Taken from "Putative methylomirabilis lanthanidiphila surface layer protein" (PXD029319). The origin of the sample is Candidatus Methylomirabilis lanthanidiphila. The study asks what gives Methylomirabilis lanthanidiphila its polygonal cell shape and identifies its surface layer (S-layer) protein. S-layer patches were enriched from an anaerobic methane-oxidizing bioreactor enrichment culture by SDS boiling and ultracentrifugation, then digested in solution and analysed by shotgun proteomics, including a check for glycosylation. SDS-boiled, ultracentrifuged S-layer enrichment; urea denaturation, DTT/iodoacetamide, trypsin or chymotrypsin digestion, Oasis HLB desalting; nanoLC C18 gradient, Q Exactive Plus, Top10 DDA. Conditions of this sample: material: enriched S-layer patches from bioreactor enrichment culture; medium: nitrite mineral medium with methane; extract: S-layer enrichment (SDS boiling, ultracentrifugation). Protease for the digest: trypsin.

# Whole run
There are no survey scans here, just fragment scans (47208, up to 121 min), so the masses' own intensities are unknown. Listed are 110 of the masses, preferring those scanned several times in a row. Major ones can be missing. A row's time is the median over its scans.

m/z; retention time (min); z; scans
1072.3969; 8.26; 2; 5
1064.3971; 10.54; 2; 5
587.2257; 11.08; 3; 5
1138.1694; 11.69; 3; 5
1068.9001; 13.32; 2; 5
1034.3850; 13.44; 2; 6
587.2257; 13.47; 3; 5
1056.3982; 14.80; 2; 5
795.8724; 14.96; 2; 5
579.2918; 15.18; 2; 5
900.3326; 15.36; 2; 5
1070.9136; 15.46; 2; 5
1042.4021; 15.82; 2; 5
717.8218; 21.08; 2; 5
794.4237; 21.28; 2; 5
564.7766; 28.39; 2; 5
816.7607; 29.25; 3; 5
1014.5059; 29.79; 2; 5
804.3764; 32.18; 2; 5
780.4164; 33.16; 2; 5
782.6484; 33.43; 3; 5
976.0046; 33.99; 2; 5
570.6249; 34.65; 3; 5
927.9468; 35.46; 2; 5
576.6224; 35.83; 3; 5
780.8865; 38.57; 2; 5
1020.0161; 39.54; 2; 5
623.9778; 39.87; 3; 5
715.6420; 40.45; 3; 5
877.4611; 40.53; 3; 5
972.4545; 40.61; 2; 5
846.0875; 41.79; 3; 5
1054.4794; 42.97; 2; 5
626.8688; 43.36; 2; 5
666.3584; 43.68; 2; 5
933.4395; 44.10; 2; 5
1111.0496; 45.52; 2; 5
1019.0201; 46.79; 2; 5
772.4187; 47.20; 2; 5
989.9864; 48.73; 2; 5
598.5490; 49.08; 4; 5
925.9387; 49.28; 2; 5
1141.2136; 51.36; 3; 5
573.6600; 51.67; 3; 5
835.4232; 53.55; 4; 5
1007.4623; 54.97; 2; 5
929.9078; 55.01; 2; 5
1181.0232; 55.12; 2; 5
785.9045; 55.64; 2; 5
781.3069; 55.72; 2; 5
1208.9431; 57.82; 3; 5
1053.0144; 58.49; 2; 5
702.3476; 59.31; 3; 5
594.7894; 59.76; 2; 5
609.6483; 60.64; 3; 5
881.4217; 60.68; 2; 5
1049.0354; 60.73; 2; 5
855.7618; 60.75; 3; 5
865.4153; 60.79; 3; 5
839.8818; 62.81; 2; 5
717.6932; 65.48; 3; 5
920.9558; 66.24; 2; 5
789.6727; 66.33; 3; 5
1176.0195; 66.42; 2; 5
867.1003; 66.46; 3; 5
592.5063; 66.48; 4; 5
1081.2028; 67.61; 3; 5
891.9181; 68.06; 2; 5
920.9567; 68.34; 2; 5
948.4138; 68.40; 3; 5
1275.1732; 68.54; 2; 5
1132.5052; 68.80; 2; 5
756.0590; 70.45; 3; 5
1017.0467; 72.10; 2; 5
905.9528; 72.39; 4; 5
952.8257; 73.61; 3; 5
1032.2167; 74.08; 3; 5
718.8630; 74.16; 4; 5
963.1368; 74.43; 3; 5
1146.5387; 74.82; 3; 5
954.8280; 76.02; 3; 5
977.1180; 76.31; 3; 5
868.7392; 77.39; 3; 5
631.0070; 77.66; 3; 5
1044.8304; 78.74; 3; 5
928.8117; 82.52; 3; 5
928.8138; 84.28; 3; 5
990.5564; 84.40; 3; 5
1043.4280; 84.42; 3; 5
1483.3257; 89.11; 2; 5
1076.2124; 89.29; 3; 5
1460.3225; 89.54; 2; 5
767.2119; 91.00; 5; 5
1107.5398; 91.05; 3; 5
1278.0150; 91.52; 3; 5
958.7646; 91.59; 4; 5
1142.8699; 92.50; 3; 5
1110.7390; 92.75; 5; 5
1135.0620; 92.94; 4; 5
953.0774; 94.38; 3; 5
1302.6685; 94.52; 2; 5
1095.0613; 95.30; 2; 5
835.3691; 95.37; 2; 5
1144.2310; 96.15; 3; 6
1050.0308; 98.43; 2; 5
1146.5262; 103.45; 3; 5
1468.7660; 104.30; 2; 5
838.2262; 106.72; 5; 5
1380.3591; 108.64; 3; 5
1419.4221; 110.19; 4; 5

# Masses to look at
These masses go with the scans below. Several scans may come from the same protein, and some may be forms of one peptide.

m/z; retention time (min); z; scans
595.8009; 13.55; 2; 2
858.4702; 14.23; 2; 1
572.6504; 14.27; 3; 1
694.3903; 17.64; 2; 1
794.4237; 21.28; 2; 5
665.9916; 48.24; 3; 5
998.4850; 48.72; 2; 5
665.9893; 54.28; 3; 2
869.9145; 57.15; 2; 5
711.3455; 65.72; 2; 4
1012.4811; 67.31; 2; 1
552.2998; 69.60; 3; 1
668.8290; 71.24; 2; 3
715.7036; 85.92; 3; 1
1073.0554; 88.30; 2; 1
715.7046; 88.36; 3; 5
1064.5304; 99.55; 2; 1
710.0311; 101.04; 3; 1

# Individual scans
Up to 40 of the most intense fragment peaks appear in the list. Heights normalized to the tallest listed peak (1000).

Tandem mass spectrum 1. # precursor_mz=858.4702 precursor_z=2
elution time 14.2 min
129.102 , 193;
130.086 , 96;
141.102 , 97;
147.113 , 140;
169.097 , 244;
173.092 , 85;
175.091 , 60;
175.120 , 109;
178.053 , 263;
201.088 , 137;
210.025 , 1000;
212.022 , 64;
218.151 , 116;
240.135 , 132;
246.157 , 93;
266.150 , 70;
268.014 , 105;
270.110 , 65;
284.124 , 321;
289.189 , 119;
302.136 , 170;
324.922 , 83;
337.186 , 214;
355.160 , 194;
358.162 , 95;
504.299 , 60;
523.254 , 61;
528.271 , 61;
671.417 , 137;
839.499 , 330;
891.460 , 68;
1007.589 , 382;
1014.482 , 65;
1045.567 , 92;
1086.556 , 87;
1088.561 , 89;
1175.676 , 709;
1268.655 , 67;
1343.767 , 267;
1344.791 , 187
Putative peptide: AETAPAPAPAPAPAVEKK - 90%
Protein: Histone (MELA_02466, A0A564ZN54)
Fragment assignments: {"129.102": "y1-H2O+", "130.086": "y1-NH3+", "141.102": "internal-AP-CO", "147.113": "y1+", "169.097": "internal-AP", "173.092": "a2+", "201.088": "b2+", "240.135": "internal-APA", "266.150": "internal-PAP", "284.124": "b3-H2O+", "302.136": "b3+", "337.186": "internal-APAP", "355.160": "b4-H2O+", "504.299": "y10++", "523.254": "b6-H2O+", "671.417": "y6+", "839.499": "y8+", "1007.589": "y10+", "1175.676": "y12+", "1343.767": "y14+"}

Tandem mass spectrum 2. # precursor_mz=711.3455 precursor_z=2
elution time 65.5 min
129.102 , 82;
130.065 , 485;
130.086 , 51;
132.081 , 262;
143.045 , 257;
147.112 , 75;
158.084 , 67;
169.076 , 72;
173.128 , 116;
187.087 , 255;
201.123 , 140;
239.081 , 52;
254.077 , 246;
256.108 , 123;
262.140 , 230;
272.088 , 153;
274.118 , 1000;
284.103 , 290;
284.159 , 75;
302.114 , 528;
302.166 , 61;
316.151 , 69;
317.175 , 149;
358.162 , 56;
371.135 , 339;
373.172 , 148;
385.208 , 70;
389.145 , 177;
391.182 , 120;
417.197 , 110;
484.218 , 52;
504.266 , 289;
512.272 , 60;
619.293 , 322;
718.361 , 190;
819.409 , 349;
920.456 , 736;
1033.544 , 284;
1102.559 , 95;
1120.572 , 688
Putative peptide: DWSLTTVDLEN(deam)K - 99%
Protein: Nitric-oxide reductase (MELA_02434, A0A564ZL33)
Fragment assignments: {"129.102": "y1-H2O+", "130.086": "y1-NH3+", "147.112": "y1+", "173.128": "internal-SL-CO", "201.123": "internal-SL", "262.140": "y2+", "274.118": "a2+", "284.103": "b2-H2O+", "302.114": "b2+", "316.151": "internal-TVD", "358.162": "internal-DLE", "371.135": "b3-H2O+", "373.172": "y3-H2O+", "389.145": "b3+", "391.182": "y3+", "417.197": "internal-TTVD", "484.218": "b4-H2O+", "504.266": "y4+", "619.293": "y5+", "718.361": "y6+", "819.409": "y7+", "920.456": "y8+", "1033.544": "y9+", "1102.559": "y10-H2O+", "1120.572": "y10+"}

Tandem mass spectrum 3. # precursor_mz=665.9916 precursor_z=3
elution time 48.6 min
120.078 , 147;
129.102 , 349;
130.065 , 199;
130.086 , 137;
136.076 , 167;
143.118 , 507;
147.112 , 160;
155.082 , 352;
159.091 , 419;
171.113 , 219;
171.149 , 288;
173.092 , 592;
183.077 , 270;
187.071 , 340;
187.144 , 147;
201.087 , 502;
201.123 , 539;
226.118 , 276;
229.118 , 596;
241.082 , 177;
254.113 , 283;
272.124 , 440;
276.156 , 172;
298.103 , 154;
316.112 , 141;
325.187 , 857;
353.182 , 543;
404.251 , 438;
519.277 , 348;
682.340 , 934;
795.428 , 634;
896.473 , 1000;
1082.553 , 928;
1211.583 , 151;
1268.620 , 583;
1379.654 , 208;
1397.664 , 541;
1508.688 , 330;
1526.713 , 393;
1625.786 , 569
Putative peptide: EAAVVEEGEWTIYDKEK - 99%
Protein: Nitric-oxide reductase (MELA_02434, A0A564ZL33)
Fragment assignments: {"129.102": "y1-H2O+", "130.086": "y1-NH3+", "136.076": "immonium Y", "143.118": "internal-AV-CO", "147.112": "y1+", "159.091": "immonium W", "171.113": "internal-AV", "173.092": "a2+", "183.077": "b2-H2O+", "187.071": "internal-EG", "201.087": "b2+", "201.123": "internal-VE-CO", "229.118": "internal-VE", "254.113": "b3-H2O+", "272.124": "b3+", "276.156": "y2+", "298.103": "internal-EEG-H2O", "316.112": "internal-EEG", "353.182": "b4-H2O+", "404.251": "y3+", "519.277": "y4+", "682.340": "y5+", "795.428": "y6+", "896.473": "y7+", "1082.553": "y8+", "1211.583": "y9+", "1268.620": "y10+", "1379.654": "y11-H2O+", "1397.664": "y11+", "1508.688": "y12-H2O+", "1526.713": "y12+", "1625.786": "y13+"}

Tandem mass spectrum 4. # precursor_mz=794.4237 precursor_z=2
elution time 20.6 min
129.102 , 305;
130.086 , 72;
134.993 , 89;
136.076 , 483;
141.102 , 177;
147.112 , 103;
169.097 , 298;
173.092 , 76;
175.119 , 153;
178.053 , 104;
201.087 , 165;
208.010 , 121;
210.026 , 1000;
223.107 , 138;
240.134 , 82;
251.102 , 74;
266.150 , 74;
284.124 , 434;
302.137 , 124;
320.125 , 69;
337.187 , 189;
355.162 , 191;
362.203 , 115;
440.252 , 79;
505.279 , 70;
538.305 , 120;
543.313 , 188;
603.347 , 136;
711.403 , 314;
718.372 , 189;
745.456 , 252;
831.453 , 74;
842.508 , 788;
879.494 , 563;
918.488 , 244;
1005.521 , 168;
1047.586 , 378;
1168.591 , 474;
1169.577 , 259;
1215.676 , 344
Compared with scan 1, this peptide measures about 128.09 Da lighter. Recurring here: scan 1's b2+, b3+ and y1+. Moved by the same mass, divided by the ion's charge: scan 1's y6+ to 543.313 (y5+ here), y8+ to 711.403 (y7+ here), y10+ to 879.494 (y9+ here), y10++ to 440.252 (y9++ here), y12+ to 1047.586 (y11+ here).
Putative peptide: AETAPAPAPAPAPAVEK - 99%
Protein: Histone (MELA_02466, A0A564ZN54)
Fragment assignments: {"129.102": "y1-H2O+", "130.086": "y1-NH3+", "147.112": "y1+", "173.092": "a2+", "201.087": "b2+", "240.134": "internal-APA", "266.150": "internal-PAP", "284.124": "b3-H2O+", "302.137": "b3+", "337.187": "internal-APAP", "355.162": "b4-H2O+", "440.252": "y9++", "505.279": "internal-PAPAPA", "543.313": "y5+", "711.403": "y7+", "879.494": "y9+", "1047.586": "y11+", "1215.676": "y13+"}

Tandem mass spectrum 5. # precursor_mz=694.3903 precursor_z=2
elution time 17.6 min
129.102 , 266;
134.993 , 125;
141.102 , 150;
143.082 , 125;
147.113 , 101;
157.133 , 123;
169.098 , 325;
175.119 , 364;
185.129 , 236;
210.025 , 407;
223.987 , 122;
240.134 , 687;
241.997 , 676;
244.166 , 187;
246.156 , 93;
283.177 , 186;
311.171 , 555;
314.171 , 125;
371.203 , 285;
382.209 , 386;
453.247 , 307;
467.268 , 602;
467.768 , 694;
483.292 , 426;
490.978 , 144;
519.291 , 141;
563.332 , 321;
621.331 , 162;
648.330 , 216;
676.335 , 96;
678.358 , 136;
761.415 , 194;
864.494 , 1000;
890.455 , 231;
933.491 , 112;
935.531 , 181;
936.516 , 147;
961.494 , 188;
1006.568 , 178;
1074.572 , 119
Putative peptide: not identified

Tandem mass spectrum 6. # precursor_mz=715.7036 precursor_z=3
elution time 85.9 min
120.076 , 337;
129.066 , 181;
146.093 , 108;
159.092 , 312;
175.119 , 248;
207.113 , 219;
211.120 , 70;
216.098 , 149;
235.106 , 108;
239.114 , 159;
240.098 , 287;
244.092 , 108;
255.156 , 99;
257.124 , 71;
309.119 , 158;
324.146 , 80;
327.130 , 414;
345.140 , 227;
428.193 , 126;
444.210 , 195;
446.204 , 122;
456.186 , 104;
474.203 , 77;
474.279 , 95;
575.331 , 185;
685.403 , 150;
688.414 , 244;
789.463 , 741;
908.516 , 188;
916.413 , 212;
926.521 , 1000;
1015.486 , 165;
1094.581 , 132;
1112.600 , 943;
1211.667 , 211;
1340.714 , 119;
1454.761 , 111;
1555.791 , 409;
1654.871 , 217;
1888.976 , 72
Putative peptide: QQSFVTNEVWHTLTWLR - 99%
Protein: Nitric-oxide reductase (MELA_02434, A0A564ZL33)
Fragment assignments: {"159.092": "immonium W", "175.119": "y1+", "207.113": "internal-SF-CO", "216.098": "internal-QS", "235.106": "internal-SF", "239.114": "b2-H2O+", "240.098": "b2-NH3+", "244.092": "internal-NE", "257.124": "b2+", "324.146": "internal-WH", "327.130": "b3-NH3+", "345.140": "internal-TNE", "444.210": "internal-VTNE", "474.203": "b4-NH3+", "474.279": "y3+", "575.331": "y4+", "688.414": "y5+", "789.463": "y6+", "908.516": "y7-H2O+", "916.413": "b8-H2O+", "926.521": "y7+", "1015.486": "b9-H2O+", "1094.581": "y8-H2O+", "1112.600": "y8+", "1211.667": "y9+", "1340.714": "y10+", "1454.761": "y11+", "1555.791": "y12+", "1654.871": "y13+", "1888.976": "y15+"}

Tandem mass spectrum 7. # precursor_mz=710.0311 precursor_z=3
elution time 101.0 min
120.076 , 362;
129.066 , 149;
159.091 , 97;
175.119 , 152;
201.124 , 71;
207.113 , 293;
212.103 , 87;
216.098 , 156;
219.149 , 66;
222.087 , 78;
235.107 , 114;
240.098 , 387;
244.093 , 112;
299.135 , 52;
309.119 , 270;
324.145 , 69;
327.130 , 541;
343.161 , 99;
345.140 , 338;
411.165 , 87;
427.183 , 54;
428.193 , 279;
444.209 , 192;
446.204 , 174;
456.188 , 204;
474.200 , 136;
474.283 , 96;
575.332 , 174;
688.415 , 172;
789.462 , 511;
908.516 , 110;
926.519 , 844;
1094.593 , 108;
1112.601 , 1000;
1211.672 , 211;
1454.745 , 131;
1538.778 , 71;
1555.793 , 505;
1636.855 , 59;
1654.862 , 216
Relative to scan 6, this peptide measures about 17.02 Da lighter. Shared peaks include that scan's y5+, y6+, y7+, y8+, y9+, y11+, y12+ and y13+.
Putative peptide: (pyro)-QQSFVTNEVWHTLTWLR - 99%
Protein: Nitric-oxide reductase (MELA_02434, A0A564ZL33)
Fragment assignments: {"159.091": "immonium W", "175.119": "y1+", "201.124": "internal-VT", "207.113": "internal-SF-CO", "212.103": "a2+", "216.098": "internal-QS", "222.087": "b2-H2O+", "235.107": "internal-SF", "240.098": "b2+", "244.093": "internal-NE", "299.135": "a3+", "309.119": "b3-H2O+", "324.145": "internal-WH", "327.130": "b3+", "343.161": "internal-NEV", "345.140": "internal-TNE", "444.209": "internal-VTNE", "446.204": "a4+", "456.188": "b4-H2O+", "474.200": "b4+", "474.283": "y3+", "575.332": "y4+", "688.415": "y5+", "789.462": "y6+", "908.516": "y7-H2O+", "926.519": "y7+", "1094.593": "y8-H2O+", "1112.601": "y8+", "1211.672": "y9+", "1454.745": "y11+", "1538.778": "y12-NH3+", "1555.793": "y12+", "1636.855": "y13-H2O+", "1654.862": "y13+"}

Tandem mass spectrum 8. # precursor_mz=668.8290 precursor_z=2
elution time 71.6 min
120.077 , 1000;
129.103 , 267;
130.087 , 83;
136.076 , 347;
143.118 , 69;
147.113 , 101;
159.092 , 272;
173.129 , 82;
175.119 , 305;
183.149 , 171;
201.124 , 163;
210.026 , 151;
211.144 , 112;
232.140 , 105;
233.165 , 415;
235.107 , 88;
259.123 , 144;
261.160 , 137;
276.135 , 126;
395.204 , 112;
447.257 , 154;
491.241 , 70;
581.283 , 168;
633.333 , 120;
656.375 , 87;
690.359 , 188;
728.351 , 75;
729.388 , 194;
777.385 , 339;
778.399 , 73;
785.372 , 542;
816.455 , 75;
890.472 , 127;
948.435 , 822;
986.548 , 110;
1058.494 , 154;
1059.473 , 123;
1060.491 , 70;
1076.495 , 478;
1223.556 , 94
Putative peptide: IFQYGFWYGR - 99%
Protein: Nitric-oxide reductase (MELA_02434, A0A564ZL33)
Fragment assignments: {"136.076": "immonium Y", "159.092": "immonium W", "175.119": "y1+", "232.140": "y2+", "233.165": "a2+", "261.160": "b2+", "276.135": "internal-FQ", "395.204": "y3+", "581.283": "y4+", "728.351": "y5+", "785.372": "y6+", "948.435": "y7+", "1059.473": "y8-NH3+", "1076.495": "y8+", "1223.556": "y9+"}

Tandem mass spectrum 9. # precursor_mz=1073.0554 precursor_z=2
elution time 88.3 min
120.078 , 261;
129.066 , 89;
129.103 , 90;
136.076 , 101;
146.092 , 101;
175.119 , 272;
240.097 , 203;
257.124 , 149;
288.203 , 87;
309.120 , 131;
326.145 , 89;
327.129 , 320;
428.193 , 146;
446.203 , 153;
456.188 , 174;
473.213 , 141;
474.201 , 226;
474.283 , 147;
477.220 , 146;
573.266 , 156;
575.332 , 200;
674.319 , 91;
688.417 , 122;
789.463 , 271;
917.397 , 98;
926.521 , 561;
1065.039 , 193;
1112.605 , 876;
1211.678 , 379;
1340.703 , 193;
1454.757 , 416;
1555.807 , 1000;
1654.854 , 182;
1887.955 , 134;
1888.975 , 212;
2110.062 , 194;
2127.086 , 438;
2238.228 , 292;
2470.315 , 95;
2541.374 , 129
Same neutral mass as scan 6, in a different charge state, but 2 min later. The peaks in common include that scan's y6+, y7+, y8+, y9+, y10+, y11+, y12+ and y15+.
Putative peptide: QQSFVTNEVWHTLTWLR - 99%
Protein: Nitric-oxide reductase (MELA_02434, A0A564ZL33)
Fragment assignments: {"175.119": "y1+", "240.097": "b2-NH3+", "257.124": "b2+", "288.203": "y2+", "326.145": "b3-H2O+", "327.129": "b3-NH3+", "473.213": "b4-H2O+", "474.201": "b4-NH3+", "474.283": "y3+", "573.266": "b5-NH3+", "575.332": "y4+", "674.319": "b6-NH3+", "688.417": "y5+", "789.463": "y6+", "917.397": "b8-NH3+", "926.521": "y7+", "1112.605": "y8+", "1211.678": "y9+", "1340.703": "y10+", "1454.757": "y11+", "1555.807": "y12+", "1888.975": "y15+"}

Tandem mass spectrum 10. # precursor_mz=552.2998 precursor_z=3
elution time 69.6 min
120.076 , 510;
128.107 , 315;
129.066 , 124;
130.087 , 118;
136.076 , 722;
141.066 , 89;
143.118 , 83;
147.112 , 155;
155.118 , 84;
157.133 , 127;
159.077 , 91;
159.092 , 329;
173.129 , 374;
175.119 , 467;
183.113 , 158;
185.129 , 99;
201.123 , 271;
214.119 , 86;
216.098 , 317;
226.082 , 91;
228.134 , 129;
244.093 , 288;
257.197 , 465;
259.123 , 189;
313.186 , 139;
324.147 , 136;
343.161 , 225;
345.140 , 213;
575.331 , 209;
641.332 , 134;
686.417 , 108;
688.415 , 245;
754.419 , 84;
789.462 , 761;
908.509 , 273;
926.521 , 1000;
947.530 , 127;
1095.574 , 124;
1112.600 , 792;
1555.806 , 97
Against scan 6, the neutral mass is about 490.21 Da lighter. Shared peaks include scan 6's y1+, y4+, y5+, y6+, y7+, y8+ and y12+.
Putative peptide: VTNEVWHTLTWLR - 99%
Protein: Nitric-oxide reductase (MELA_02434, A0A564ZL33)
Fragment assignments: {"159.092": "immonium W", "173.129": "a2+", "175.119": "y1+", "183.113": "b2-H2O+", "201.123": "b2+", "216.098": "internal-TN", "226.082": "internal-NE-H2O", "244.093": "internal-NE", "324.147": "internal-WH", "343.161": "internal-NEV", "345.140": "internal-TNE", "575.331": "y4+", "688.415": "y5+", "789.462": "y6+", "908.509": "y7-H2O+", "926.521": "y7+", "1095.574": "y8-NH3+", "1112.600": "y8+", "1555.806": "y12+"}

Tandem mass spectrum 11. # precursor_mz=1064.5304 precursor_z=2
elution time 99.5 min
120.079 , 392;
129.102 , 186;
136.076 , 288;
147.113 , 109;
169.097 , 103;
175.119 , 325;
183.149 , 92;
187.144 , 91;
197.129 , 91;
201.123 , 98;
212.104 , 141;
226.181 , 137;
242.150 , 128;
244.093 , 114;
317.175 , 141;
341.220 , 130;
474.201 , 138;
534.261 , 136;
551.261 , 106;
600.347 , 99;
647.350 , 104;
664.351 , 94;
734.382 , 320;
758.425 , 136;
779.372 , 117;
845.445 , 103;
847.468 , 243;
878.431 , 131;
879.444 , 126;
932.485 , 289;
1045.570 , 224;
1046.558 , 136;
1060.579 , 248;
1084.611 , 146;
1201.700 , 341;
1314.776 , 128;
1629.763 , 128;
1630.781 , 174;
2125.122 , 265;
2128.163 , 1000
Putative peptide: (pyro)-QQSFVTNEVWHTLTWLR - 60%
Protein: Nitric-oxide reductase (MELA_02434, A0A564ZL33), if the peptide is right
Fragment assignments: {"120.079": "immonium F", "175.119": "y1+", "212.104": "a2+", "474.201": "b4+"}

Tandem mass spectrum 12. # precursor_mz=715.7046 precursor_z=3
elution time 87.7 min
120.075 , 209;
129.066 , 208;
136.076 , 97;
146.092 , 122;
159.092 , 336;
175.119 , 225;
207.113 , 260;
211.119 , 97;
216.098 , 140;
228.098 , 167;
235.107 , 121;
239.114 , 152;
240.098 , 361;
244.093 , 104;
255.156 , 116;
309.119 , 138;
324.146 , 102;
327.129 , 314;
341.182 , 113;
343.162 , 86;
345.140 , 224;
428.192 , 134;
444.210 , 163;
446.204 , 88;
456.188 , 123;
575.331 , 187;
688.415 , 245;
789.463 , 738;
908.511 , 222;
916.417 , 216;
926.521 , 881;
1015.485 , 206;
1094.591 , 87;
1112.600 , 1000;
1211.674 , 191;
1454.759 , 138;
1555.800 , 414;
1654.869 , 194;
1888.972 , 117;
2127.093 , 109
The same precursor as scan 6, but 2 min later. The peaks in common include scan 6's y6+, y7+, y8+, y9+, y11+, y12+, y13+ and y15+.
Putative peptide: QQSFVTNEVWHTLTWLR - 99%
Protein: Nitric-oxide reductase (MELA_02434, A0A564ZL33)
Fragment assignments: {"159.092": "immonium W", "175.119": "y1+", "207.113": "internal-SF-CO", "216.098": "internal-QS", "235.107": "internal-SF", "239.114": "b2-H2O+", "240.098": "b2-NH3+", "244.093": "internal-NE", "324.146": "internal-WH", "327.129": "b3-NH3+", "343.162": "internal-NEV", "345.140": "internal-TNE", "444.210": "internal-VTNE", "575.331": "y4+", "688.415": "y5+", "789.463": "y6+", "908.511": "y7-H2O+", "916.417": "b8-H2O+", "926.521": "y7+", "1015.485": "b9-H2O+", "1094.591": "y8-H2O+", "1112.600": "y8+", "1211.674": "y9+", "1454.759": "y11+", "1555.800": "y12+", "1654.869": "y13+", "1888.972": "y15+"}

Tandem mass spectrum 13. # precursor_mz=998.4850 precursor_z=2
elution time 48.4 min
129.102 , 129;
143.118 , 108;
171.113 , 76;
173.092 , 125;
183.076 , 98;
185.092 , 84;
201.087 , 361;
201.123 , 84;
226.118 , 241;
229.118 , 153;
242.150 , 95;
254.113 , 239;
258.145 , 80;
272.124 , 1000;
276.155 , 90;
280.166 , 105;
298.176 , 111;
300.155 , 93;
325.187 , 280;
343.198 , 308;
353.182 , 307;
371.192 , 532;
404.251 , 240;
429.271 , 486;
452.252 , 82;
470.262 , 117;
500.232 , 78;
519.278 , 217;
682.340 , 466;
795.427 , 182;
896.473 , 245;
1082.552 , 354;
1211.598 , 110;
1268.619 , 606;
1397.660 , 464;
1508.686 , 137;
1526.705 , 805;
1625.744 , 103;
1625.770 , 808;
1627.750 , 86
The same neutral mass as scan 3, in a different charge state and at about the same time. Recurring here: scan 3's y6+, y7+, y8+, y9+, y10+, y11+, y12+ and y13+.
Putative peptide: EAAVVEEGEWTIYDKEK - 99%
Protein: Nitric-oxide reductase (MELA_02434, A0A564ZL33)
Fragment assignments: {"129.102": "y1-H2O+", "143.118": "internal-AV-CO", "171.113": "internal-AV", "173.092": "a2+", "183.076": "b2-H2O+", "201.087": "b2+", "201.123": "internal-VE-CO", "229.118": "internal-VE", "242.150": "internal-AAV", "254.113": "b3-H2O+", "258.145": "y2-H2O+", "272.124": "b3+", "276.155": "y2+", "343.198": "a4+", "353.182": "b4-H2O+", "371.192": "b4+", "404.251": "y3+", "452.252": "b5-H2O+", "470.262": "b5+", "519.278": "y4+", "682.340": "y5+", "795.427": "y6+", "896.473": "y7+", "1082.552": "y8+", "1211.598": "y9+", "1268.619": "y10+", "1397.660": "y11+", "1508.686": "y12-H2O+", "1526.705": "y12+", "1625.770": "y13+"}

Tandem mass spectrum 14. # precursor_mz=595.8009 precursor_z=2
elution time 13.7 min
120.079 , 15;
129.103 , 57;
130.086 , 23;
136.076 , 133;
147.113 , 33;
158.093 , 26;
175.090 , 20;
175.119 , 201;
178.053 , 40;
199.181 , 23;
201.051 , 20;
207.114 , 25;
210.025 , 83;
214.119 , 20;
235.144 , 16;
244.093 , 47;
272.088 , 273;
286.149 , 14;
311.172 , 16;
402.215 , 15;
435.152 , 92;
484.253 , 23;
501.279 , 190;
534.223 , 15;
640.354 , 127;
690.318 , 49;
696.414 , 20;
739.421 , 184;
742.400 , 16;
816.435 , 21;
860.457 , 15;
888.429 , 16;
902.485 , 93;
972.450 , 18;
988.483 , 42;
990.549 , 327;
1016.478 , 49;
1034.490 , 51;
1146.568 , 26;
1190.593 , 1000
Putative peptide: (fo)-GDAYVRPTQR - 85%
Protein: Nitric-oxide reductase (MELA_02434, A0A564ZL33)
Fragment assignments: {"136.076": "immonium Y", "158.093": "y1-NH3+", "175.119": "y1+", "201.051": "b2+", "244.093": "a3+", "272.088": "b3+", "286.149": "y2-NH3+", "435.152": "b4+", "484.253": "y4-NH3+", "501.279": "y4+", "534.223": "b5+", "640.354": "y5-NH3+", "690.318": "b6+", "739.421": "y6-NH3+", "888.429": "b8+", "902.485": "y7-NH3+", "988.483": "a9+", "990.549": "y8+", "1016.478": "b9+", "1190.593": "parent+"}

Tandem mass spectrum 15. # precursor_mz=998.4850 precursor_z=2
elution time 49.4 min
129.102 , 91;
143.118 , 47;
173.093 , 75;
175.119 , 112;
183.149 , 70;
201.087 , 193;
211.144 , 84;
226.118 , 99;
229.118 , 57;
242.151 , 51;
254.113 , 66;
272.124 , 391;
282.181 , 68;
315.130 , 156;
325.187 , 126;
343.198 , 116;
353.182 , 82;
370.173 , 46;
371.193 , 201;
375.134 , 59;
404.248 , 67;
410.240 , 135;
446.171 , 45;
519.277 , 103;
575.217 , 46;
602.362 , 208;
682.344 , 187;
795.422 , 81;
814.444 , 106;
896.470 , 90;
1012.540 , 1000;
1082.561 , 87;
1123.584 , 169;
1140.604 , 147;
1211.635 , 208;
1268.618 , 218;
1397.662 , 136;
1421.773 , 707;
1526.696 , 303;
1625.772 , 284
Same precursor as scan 13. Recurring here: that scan's y5+, y6+, y7+, y8+, y10+, y11+, y12+ and y13+.
Putative peptide: EAAVVEEGEWTIYDKEK - 99%
Protein: Nitric-oxide reductase (MELA_02434, A0A564ZL33)
Fragment assignments: {"129.102": "y1-H2O+", "173.093": "a2+", "201.087": "b2+", "242.151": "internal-AAV", "254.113": "b3-H2O+", "272.124": "b3+", "343.198": "a4+", "353.182": "b4-H2O+", "371.193": "b4+", "404.248": "y3+", "519.277": "y4+", "682.344": "y5+", "795.422": "y6+", "896.470": "y7+", "1082.561": "y8+", "1268.618": "y10+", "1397.662": "y11+", "1526.696": "y12+", "1625.772": "y13+"}

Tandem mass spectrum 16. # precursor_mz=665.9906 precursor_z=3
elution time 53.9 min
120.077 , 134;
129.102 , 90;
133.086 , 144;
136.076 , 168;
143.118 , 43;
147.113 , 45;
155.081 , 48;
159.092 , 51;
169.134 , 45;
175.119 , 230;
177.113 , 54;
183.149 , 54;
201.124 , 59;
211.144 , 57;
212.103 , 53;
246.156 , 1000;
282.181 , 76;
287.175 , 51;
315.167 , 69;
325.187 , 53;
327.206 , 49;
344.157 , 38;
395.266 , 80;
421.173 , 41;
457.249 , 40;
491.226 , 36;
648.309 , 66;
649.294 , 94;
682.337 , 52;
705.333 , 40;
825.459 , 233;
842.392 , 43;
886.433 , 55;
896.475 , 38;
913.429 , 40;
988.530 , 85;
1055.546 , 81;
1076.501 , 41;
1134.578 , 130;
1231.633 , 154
The same precursor as scan 3, but 5 min later. The peaks in common include that scan's y1+, y5+ and y7+.
Putative peptide: EAAVVEEGEWTIYDKEK - 60%
Protein: Nitric-oxide reductase (MELA_02434, A0A564ZL33), if the peptide is right
Fragment assignments: {"129.102": "y1-H2O+", "136.076": "immonium Y", "147.113": "y1+", "159.092": "immonium W", "682.337": "y5+", "896.475": "y7+"}

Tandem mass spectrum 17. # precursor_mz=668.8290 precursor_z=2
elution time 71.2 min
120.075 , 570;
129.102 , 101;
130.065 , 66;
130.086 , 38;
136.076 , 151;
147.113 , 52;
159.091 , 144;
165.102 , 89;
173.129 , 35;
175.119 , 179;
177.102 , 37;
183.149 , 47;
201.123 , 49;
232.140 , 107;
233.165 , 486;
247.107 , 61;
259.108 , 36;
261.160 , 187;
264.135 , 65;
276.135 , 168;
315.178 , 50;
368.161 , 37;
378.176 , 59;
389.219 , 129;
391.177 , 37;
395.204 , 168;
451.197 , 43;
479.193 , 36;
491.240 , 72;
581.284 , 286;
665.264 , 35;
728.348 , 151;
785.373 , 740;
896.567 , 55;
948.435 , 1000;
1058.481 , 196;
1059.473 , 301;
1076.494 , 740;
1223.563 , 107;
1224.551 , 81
Same precursor as scan 8 and at about the same time. Recurring here: that scan's y2+, y3+, y4+, y5+, y6+, y7+, y8+ and y9+.
Putative peptide: IFQYGFWYGR - 99%
Protein: Nitric-oxide reductase (MELA_02434, A0A564ZL33)
Fragment assignments: {"136.076": "immonium Y", "159.091": "immonium W", "175.119": "y1+", "232.140": "y2+", "233.165": "a2+", "261.160": "b2+", "276.135": "internal-FQ", "368.161": "internal-YGF", "378.176": "y3-NH3+", "389.219": "b3+", "391.177": "internal-GFW", "395.204": "y3+", "581.284": "y4+", "728.348": "y5+", "785.373": "y6+", "948.435": "y7+", "1059.473": "y8-NH3+", "1076.494": "y8+", "1223.563": "y9+"}

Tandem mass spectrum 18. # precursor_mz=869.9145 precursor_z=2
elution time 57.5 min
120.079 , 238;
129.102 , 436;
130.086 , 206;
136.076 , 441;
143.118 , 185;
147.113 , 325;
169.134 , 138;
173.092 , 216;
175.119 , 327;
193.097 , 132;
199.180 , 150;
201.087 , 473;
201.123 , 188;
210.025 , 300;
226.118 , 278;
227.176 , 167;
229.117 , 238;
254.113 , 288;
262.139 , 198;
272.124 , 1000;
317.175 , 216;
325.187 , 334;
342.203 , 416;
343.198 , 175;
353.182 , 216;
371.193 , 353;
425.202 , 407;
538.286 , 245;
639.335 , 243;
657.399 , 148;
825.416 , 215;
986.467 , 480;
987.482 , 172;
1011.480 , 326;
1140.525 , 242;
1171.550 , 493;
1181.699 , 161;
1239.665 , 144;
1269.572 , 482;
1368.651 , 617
Compared with scan 3, this peptide measures about 257.14 Da lighter. Recurring here: scan 3's b2+, b3+ and y1+. Moved by the same mass: scan 3's y4+ to 262.139 (y2+ here), y5+ to 425.202 (y3+ here), y6+ to 538.286 (y4+ here), y7+ to 639.335 (y5+ here), y8+ to 825.416 (y6+ here).
Putative peptide: EAAVVEEGEWTIYDK - 99%
Protein: Nitric-oxide reductase (MELA_02434, A0A564ZL33)
Fragment assignments: {"129.102": "y1-H2O+", "130.086": "y1-NH3+", "136.076": "immonium Y", "147.113": "y1+", "173.092": "a2+", "201.087": "b2+", "201.123": "internal-VE-CO", "229.117": "internal-VE", "254.113": "b3-H2O+", "262.139": "y2+", "272.124": "b3+", "343.198": "a4+", "353.182": "b4-H2O+", "371.193": "b4+", "425.202": "y3+", "538.286": "y4+", "639.335": "y5+", "825.416": "y6+", "1011.480": "y8+", "1140.525": "y9+", "1269.572": "y10+"}

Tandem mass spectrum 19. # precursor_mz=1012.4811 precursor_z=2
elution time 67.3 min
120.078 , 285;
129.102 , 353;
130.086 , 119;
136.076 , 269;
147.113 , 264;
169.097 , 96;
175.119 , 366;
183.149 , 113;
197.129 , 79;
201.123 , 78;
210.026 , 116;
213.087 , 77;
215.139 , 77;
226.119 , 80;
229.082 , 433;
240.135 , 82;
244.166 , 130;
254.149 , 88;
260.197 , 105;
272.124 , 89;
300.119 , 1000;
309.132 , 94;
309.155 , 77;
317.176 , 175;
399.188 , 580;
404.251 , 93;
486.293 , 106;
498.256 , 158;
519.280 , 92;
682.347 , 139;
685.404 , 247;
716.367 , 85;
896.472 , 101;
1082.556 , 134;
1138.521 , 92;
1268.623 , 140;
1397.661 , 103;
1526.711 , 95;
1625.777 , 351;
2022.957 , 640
Against scan 13, the neutral mass is about 27.99 Da heavier. The peaks in common include that scan's y4+, y5+, y7+, y8+, y10+, y11+, y12+ and y13+. Shifted by that mass: that scan's b2+ to 229.082, b3+ to 300.119, b4+ to 399.188, b5+ to 498.256.
Putative peptide: (fo)-EAAVVEEGEWTIYDKEK - 90%
Protein: Nitric-oxide reductase (MELA_02434, A0A564ZL33)
Fragment assignments: {"129.102": "y1-H2O+", "130.086": "y1-NH3+", "136.076": "immonium Y", "147.113": "y1+", "197.129": "internal-TI-H2O", "215.139": "internal-TI", "229.082": "b2+", "272.124": "a3+", "300.119": "b3+", "399.188": "b4+", "404.251": "y3+", "498.256": "b5+", "519.280": "y4+", "682.347": "y5+", "896.472": "y7+", "1082.556": "y8+", "1268.623": "y10+", "1397.661": "y11+", "1526.711": "y12+", "1625.777": "y13+"}

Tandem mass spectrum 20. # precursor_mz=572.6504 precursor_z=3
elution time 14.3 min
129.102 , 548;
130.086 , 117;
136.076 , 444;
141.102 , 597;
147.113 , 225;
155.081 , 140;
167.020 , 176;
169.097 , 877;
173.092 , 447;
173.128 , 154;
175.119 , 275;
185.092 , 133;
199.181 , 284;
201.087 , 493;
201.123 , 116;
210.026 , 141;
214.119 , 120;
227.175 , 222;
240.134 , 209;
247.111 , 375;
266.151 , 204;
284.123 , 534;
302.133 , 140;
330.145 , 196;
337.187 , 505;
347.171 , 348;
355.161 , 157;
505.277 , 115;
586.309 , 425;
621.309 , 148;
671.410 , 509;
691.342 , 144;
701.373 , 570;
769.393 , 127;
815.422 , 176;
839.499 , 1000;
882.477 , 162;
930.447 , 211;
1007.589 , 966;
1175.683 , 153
Same neutral mass as scan 1, at another charge and at about the same time. Recurring here: that scan's b2+, b3+, y1+, y6+, y8+, y10+ and y12+.
Putative peptide: AETAPAPAPAPAPAVEKK - 90%
Protein: Histone (MELA_02466, A0A564ZN54)
Fragment assignments: {"129.102": "y1-H2O+", "130.086": "y1-NH3+", "147.113": "y1+", "173.092": "a2+", "201.087": "b2+", "240.134": "internal-APA", "266.151": "internal-PAP", "284.123": "b3-H2O+", "302.133": "b3+", "337.187": "internal-APAP", "355.161": "b4-H2O+", "505.277": "internal-PAPAPA", "671.410": "y6+", "691.342": "b8-H2O+", "839.499": "y8+", "1007.589": "y10+", "1175.683": "y12+"}

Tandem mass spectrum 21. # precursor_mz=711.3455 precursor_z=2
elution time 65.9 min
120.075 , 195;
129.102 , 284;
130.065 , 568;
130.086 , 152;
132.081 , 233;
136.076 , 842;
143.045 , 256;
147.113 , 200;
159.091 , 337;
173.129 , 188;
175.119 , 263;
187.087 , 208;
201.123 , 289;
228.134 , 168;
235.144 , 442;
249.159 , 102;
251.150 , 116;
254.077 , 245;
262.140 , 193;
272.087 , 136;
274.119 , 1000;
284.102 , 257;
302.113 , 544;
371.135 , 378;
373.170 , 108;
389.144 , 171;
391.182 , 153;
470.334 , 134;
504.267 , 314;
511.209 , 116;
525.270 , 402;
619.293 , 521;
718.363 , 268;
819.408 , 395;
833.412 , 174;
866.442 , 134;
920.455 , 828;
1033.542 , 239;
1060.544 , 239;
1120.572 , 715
The same precursor as scan 2 and at about the same time. Recurring here: that scan's y3+, y4+, y5+, y6+, y7+, y8+, y9+ and y10+.
Putative peptide: DWSLTTVDLEN(deam)K - 99%
Protein: Nitric-oxide reductase (MELA_02434, A0A564ZL33)
Fragment assignments: {"129.102": "y1-H2O+", "130.086": "y1-NH3+", "147.113": "y1+", "159.091": "immonium W", "173.129": "internal-SL-CO", "201.123": "internal-SL", "262.140": "y2+", "274.119": "a2+", "284.102": "b2-H2O+", "302.113": "b2+", "371.135": "b3-H2O+", "373.170": "y3-H2O+", "389.144": "b3+", "391.182": "y3+", "504.267": "y4+", "619.293": "y5+", "718.363": "y6+", "819.408": "y7+", "920.455": "y8+", "1033.542": "y9+", "1120.572": "y10+"}

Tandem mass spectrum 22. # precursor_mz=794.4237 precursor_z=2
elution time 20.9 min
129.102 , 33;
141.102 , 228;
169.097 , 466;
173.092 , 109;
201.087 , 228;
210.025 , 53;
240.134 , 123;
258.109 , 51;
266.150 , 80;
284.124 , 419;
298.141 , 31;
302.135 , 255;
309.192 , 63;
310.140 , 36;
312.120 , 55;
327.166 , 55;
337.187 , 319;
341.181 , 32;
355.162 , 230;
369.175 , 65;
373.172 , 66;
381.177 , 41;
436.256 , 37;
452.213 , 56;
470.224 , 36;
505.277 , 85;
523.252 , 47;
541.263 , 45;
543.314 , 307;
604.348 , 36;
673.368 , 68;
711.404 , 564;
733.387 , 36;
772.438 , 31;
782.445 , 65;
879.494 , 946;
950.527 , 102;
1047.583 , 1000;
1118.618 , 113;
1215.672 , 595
Same precursor as scan 4 and at about the same time. Shared peaks include that scan's b2+, b3+, y5+, y7+, y9+, y11+ and y13+.
Putative peptide: AETAPAPAPAPAPAVEK - 99%
Protein: Histone (MELA_02466, A0A564ZN54)
Fragment assignments: {"129.102": "y1-H2O+", "141.102": "internal-AP-CO", "169.097": "internal-AP", "173.092": "a2+", "201.087": "b2+", "240.134": "internal-APA", "266.150": "internal-PAP", "284.124": "b3-H2O+", "302.135": "b3+", "337.187": "internal-APAP", "341.181": "internal-TAPA", "355.162": "b4-H2O+", "373.172": "b4+", "436.256": "internal-PAPAV", "452.213": "b5-H2O+", "470.224": "b5+", "505.277": "internal-PAPAPA", "523.252": "b6-H2O+", "541.263": "b6+", "543.314": "y5+", "711.404": "y7+", "782.445": "y8+", "879.494": "y9+", "950.527": "y10+", "1047.583": "y11+", "1118.618": "y12+", "1215.672": "y13+"}

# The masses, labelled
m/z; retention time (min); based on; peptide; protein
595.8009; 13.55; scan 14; (fo)-GDAYVRPTQR; Nitric-oxide reductase (A0A564ZL33)
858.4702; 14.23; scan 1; AETAPAPAPAPAPAVEKK; Histone (A0A564ZN54)
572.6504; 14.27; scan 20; AETAPAPAPAPAPAVEKK; Histone (A0A564ZN54)
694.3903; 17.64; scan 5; not assigned; -
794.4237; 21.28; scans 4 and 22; AETAPAPAPAPAPAVEK; Histone (A0A564ZN54)
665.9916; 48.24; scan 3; EAAVVEEGEWTIYDKEK; Nitric-oxide reductase (A0A564ZL33)
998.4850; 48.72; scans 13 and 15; EAAVVEEGEWTIYDKEK; Nitric-oxide reductase (A0A564ZL33)
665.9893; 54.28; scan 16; EAAVVEEGEWTIYDKEK (uncertain); Nitric-oxide reductase (A0A564ZL33), if the peptide is right
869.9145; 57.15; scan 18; EAAVVEEGEWTIYDK; Nitric-oxide reductase (A0A564ZL33)
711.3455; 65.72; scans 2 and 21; DWSLTTVDLEN(deam)K; Nitric-oxide reductase (A0A564ZL33)
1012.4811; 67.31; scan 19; (fo)-EAAVVEEGEWTIYDKEK; Nitric-oxide reductase (A0A564ZL33)
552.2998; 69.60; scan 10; VTNEVWHTLTWLR; Nitric-oxide reductase (A0A564ZL33)
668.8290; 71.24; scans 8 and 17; IFQYGFWYGR; Nitric-oxide reductase (A0A564ZL33)
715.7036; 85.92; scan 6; QQSFVTNEVWHTLTWLR; Nitric-oxide reductase (A0A564ZL33)
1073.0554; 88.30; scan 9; QQSFVTNEVWHTLTWLR; Nitric-oxide reductase (A0A564ZL33)
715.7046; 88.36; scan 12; QQSFVTNEVWHTLTWLR; Nitric-oxide reductase (A0A564ZL33)
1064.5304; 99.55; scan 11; (pyro)-QQSFVTNEVWHTLTWLR (uncertain); Nitric-oxide reductase (A0A564ZL33), if the peptide is right
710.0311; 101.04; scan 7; (pyro)-QQSFVTNEVWHTLTWLR; Nitric-oxide reductase (A0A564ZL33)

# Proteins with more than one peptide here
- Scans 1, 4, 20 and 22: 2 peptides of Histone (MELA_02466, A0A564ZN54). These scans cover residues 61-78 of its 78 residues.
- Scans 2, 3, 6, 7, 8, 9, 10, 12, 13, 14, 15, 17, 18, 19 and 21: 7 peptides of Nitric-oxide reductase (MELA_02434, A0A564ZL33). These scans cover residues 287-308, 728-754 and 783-799 of its 813 residues. Scans 11 and 16 may belong here too.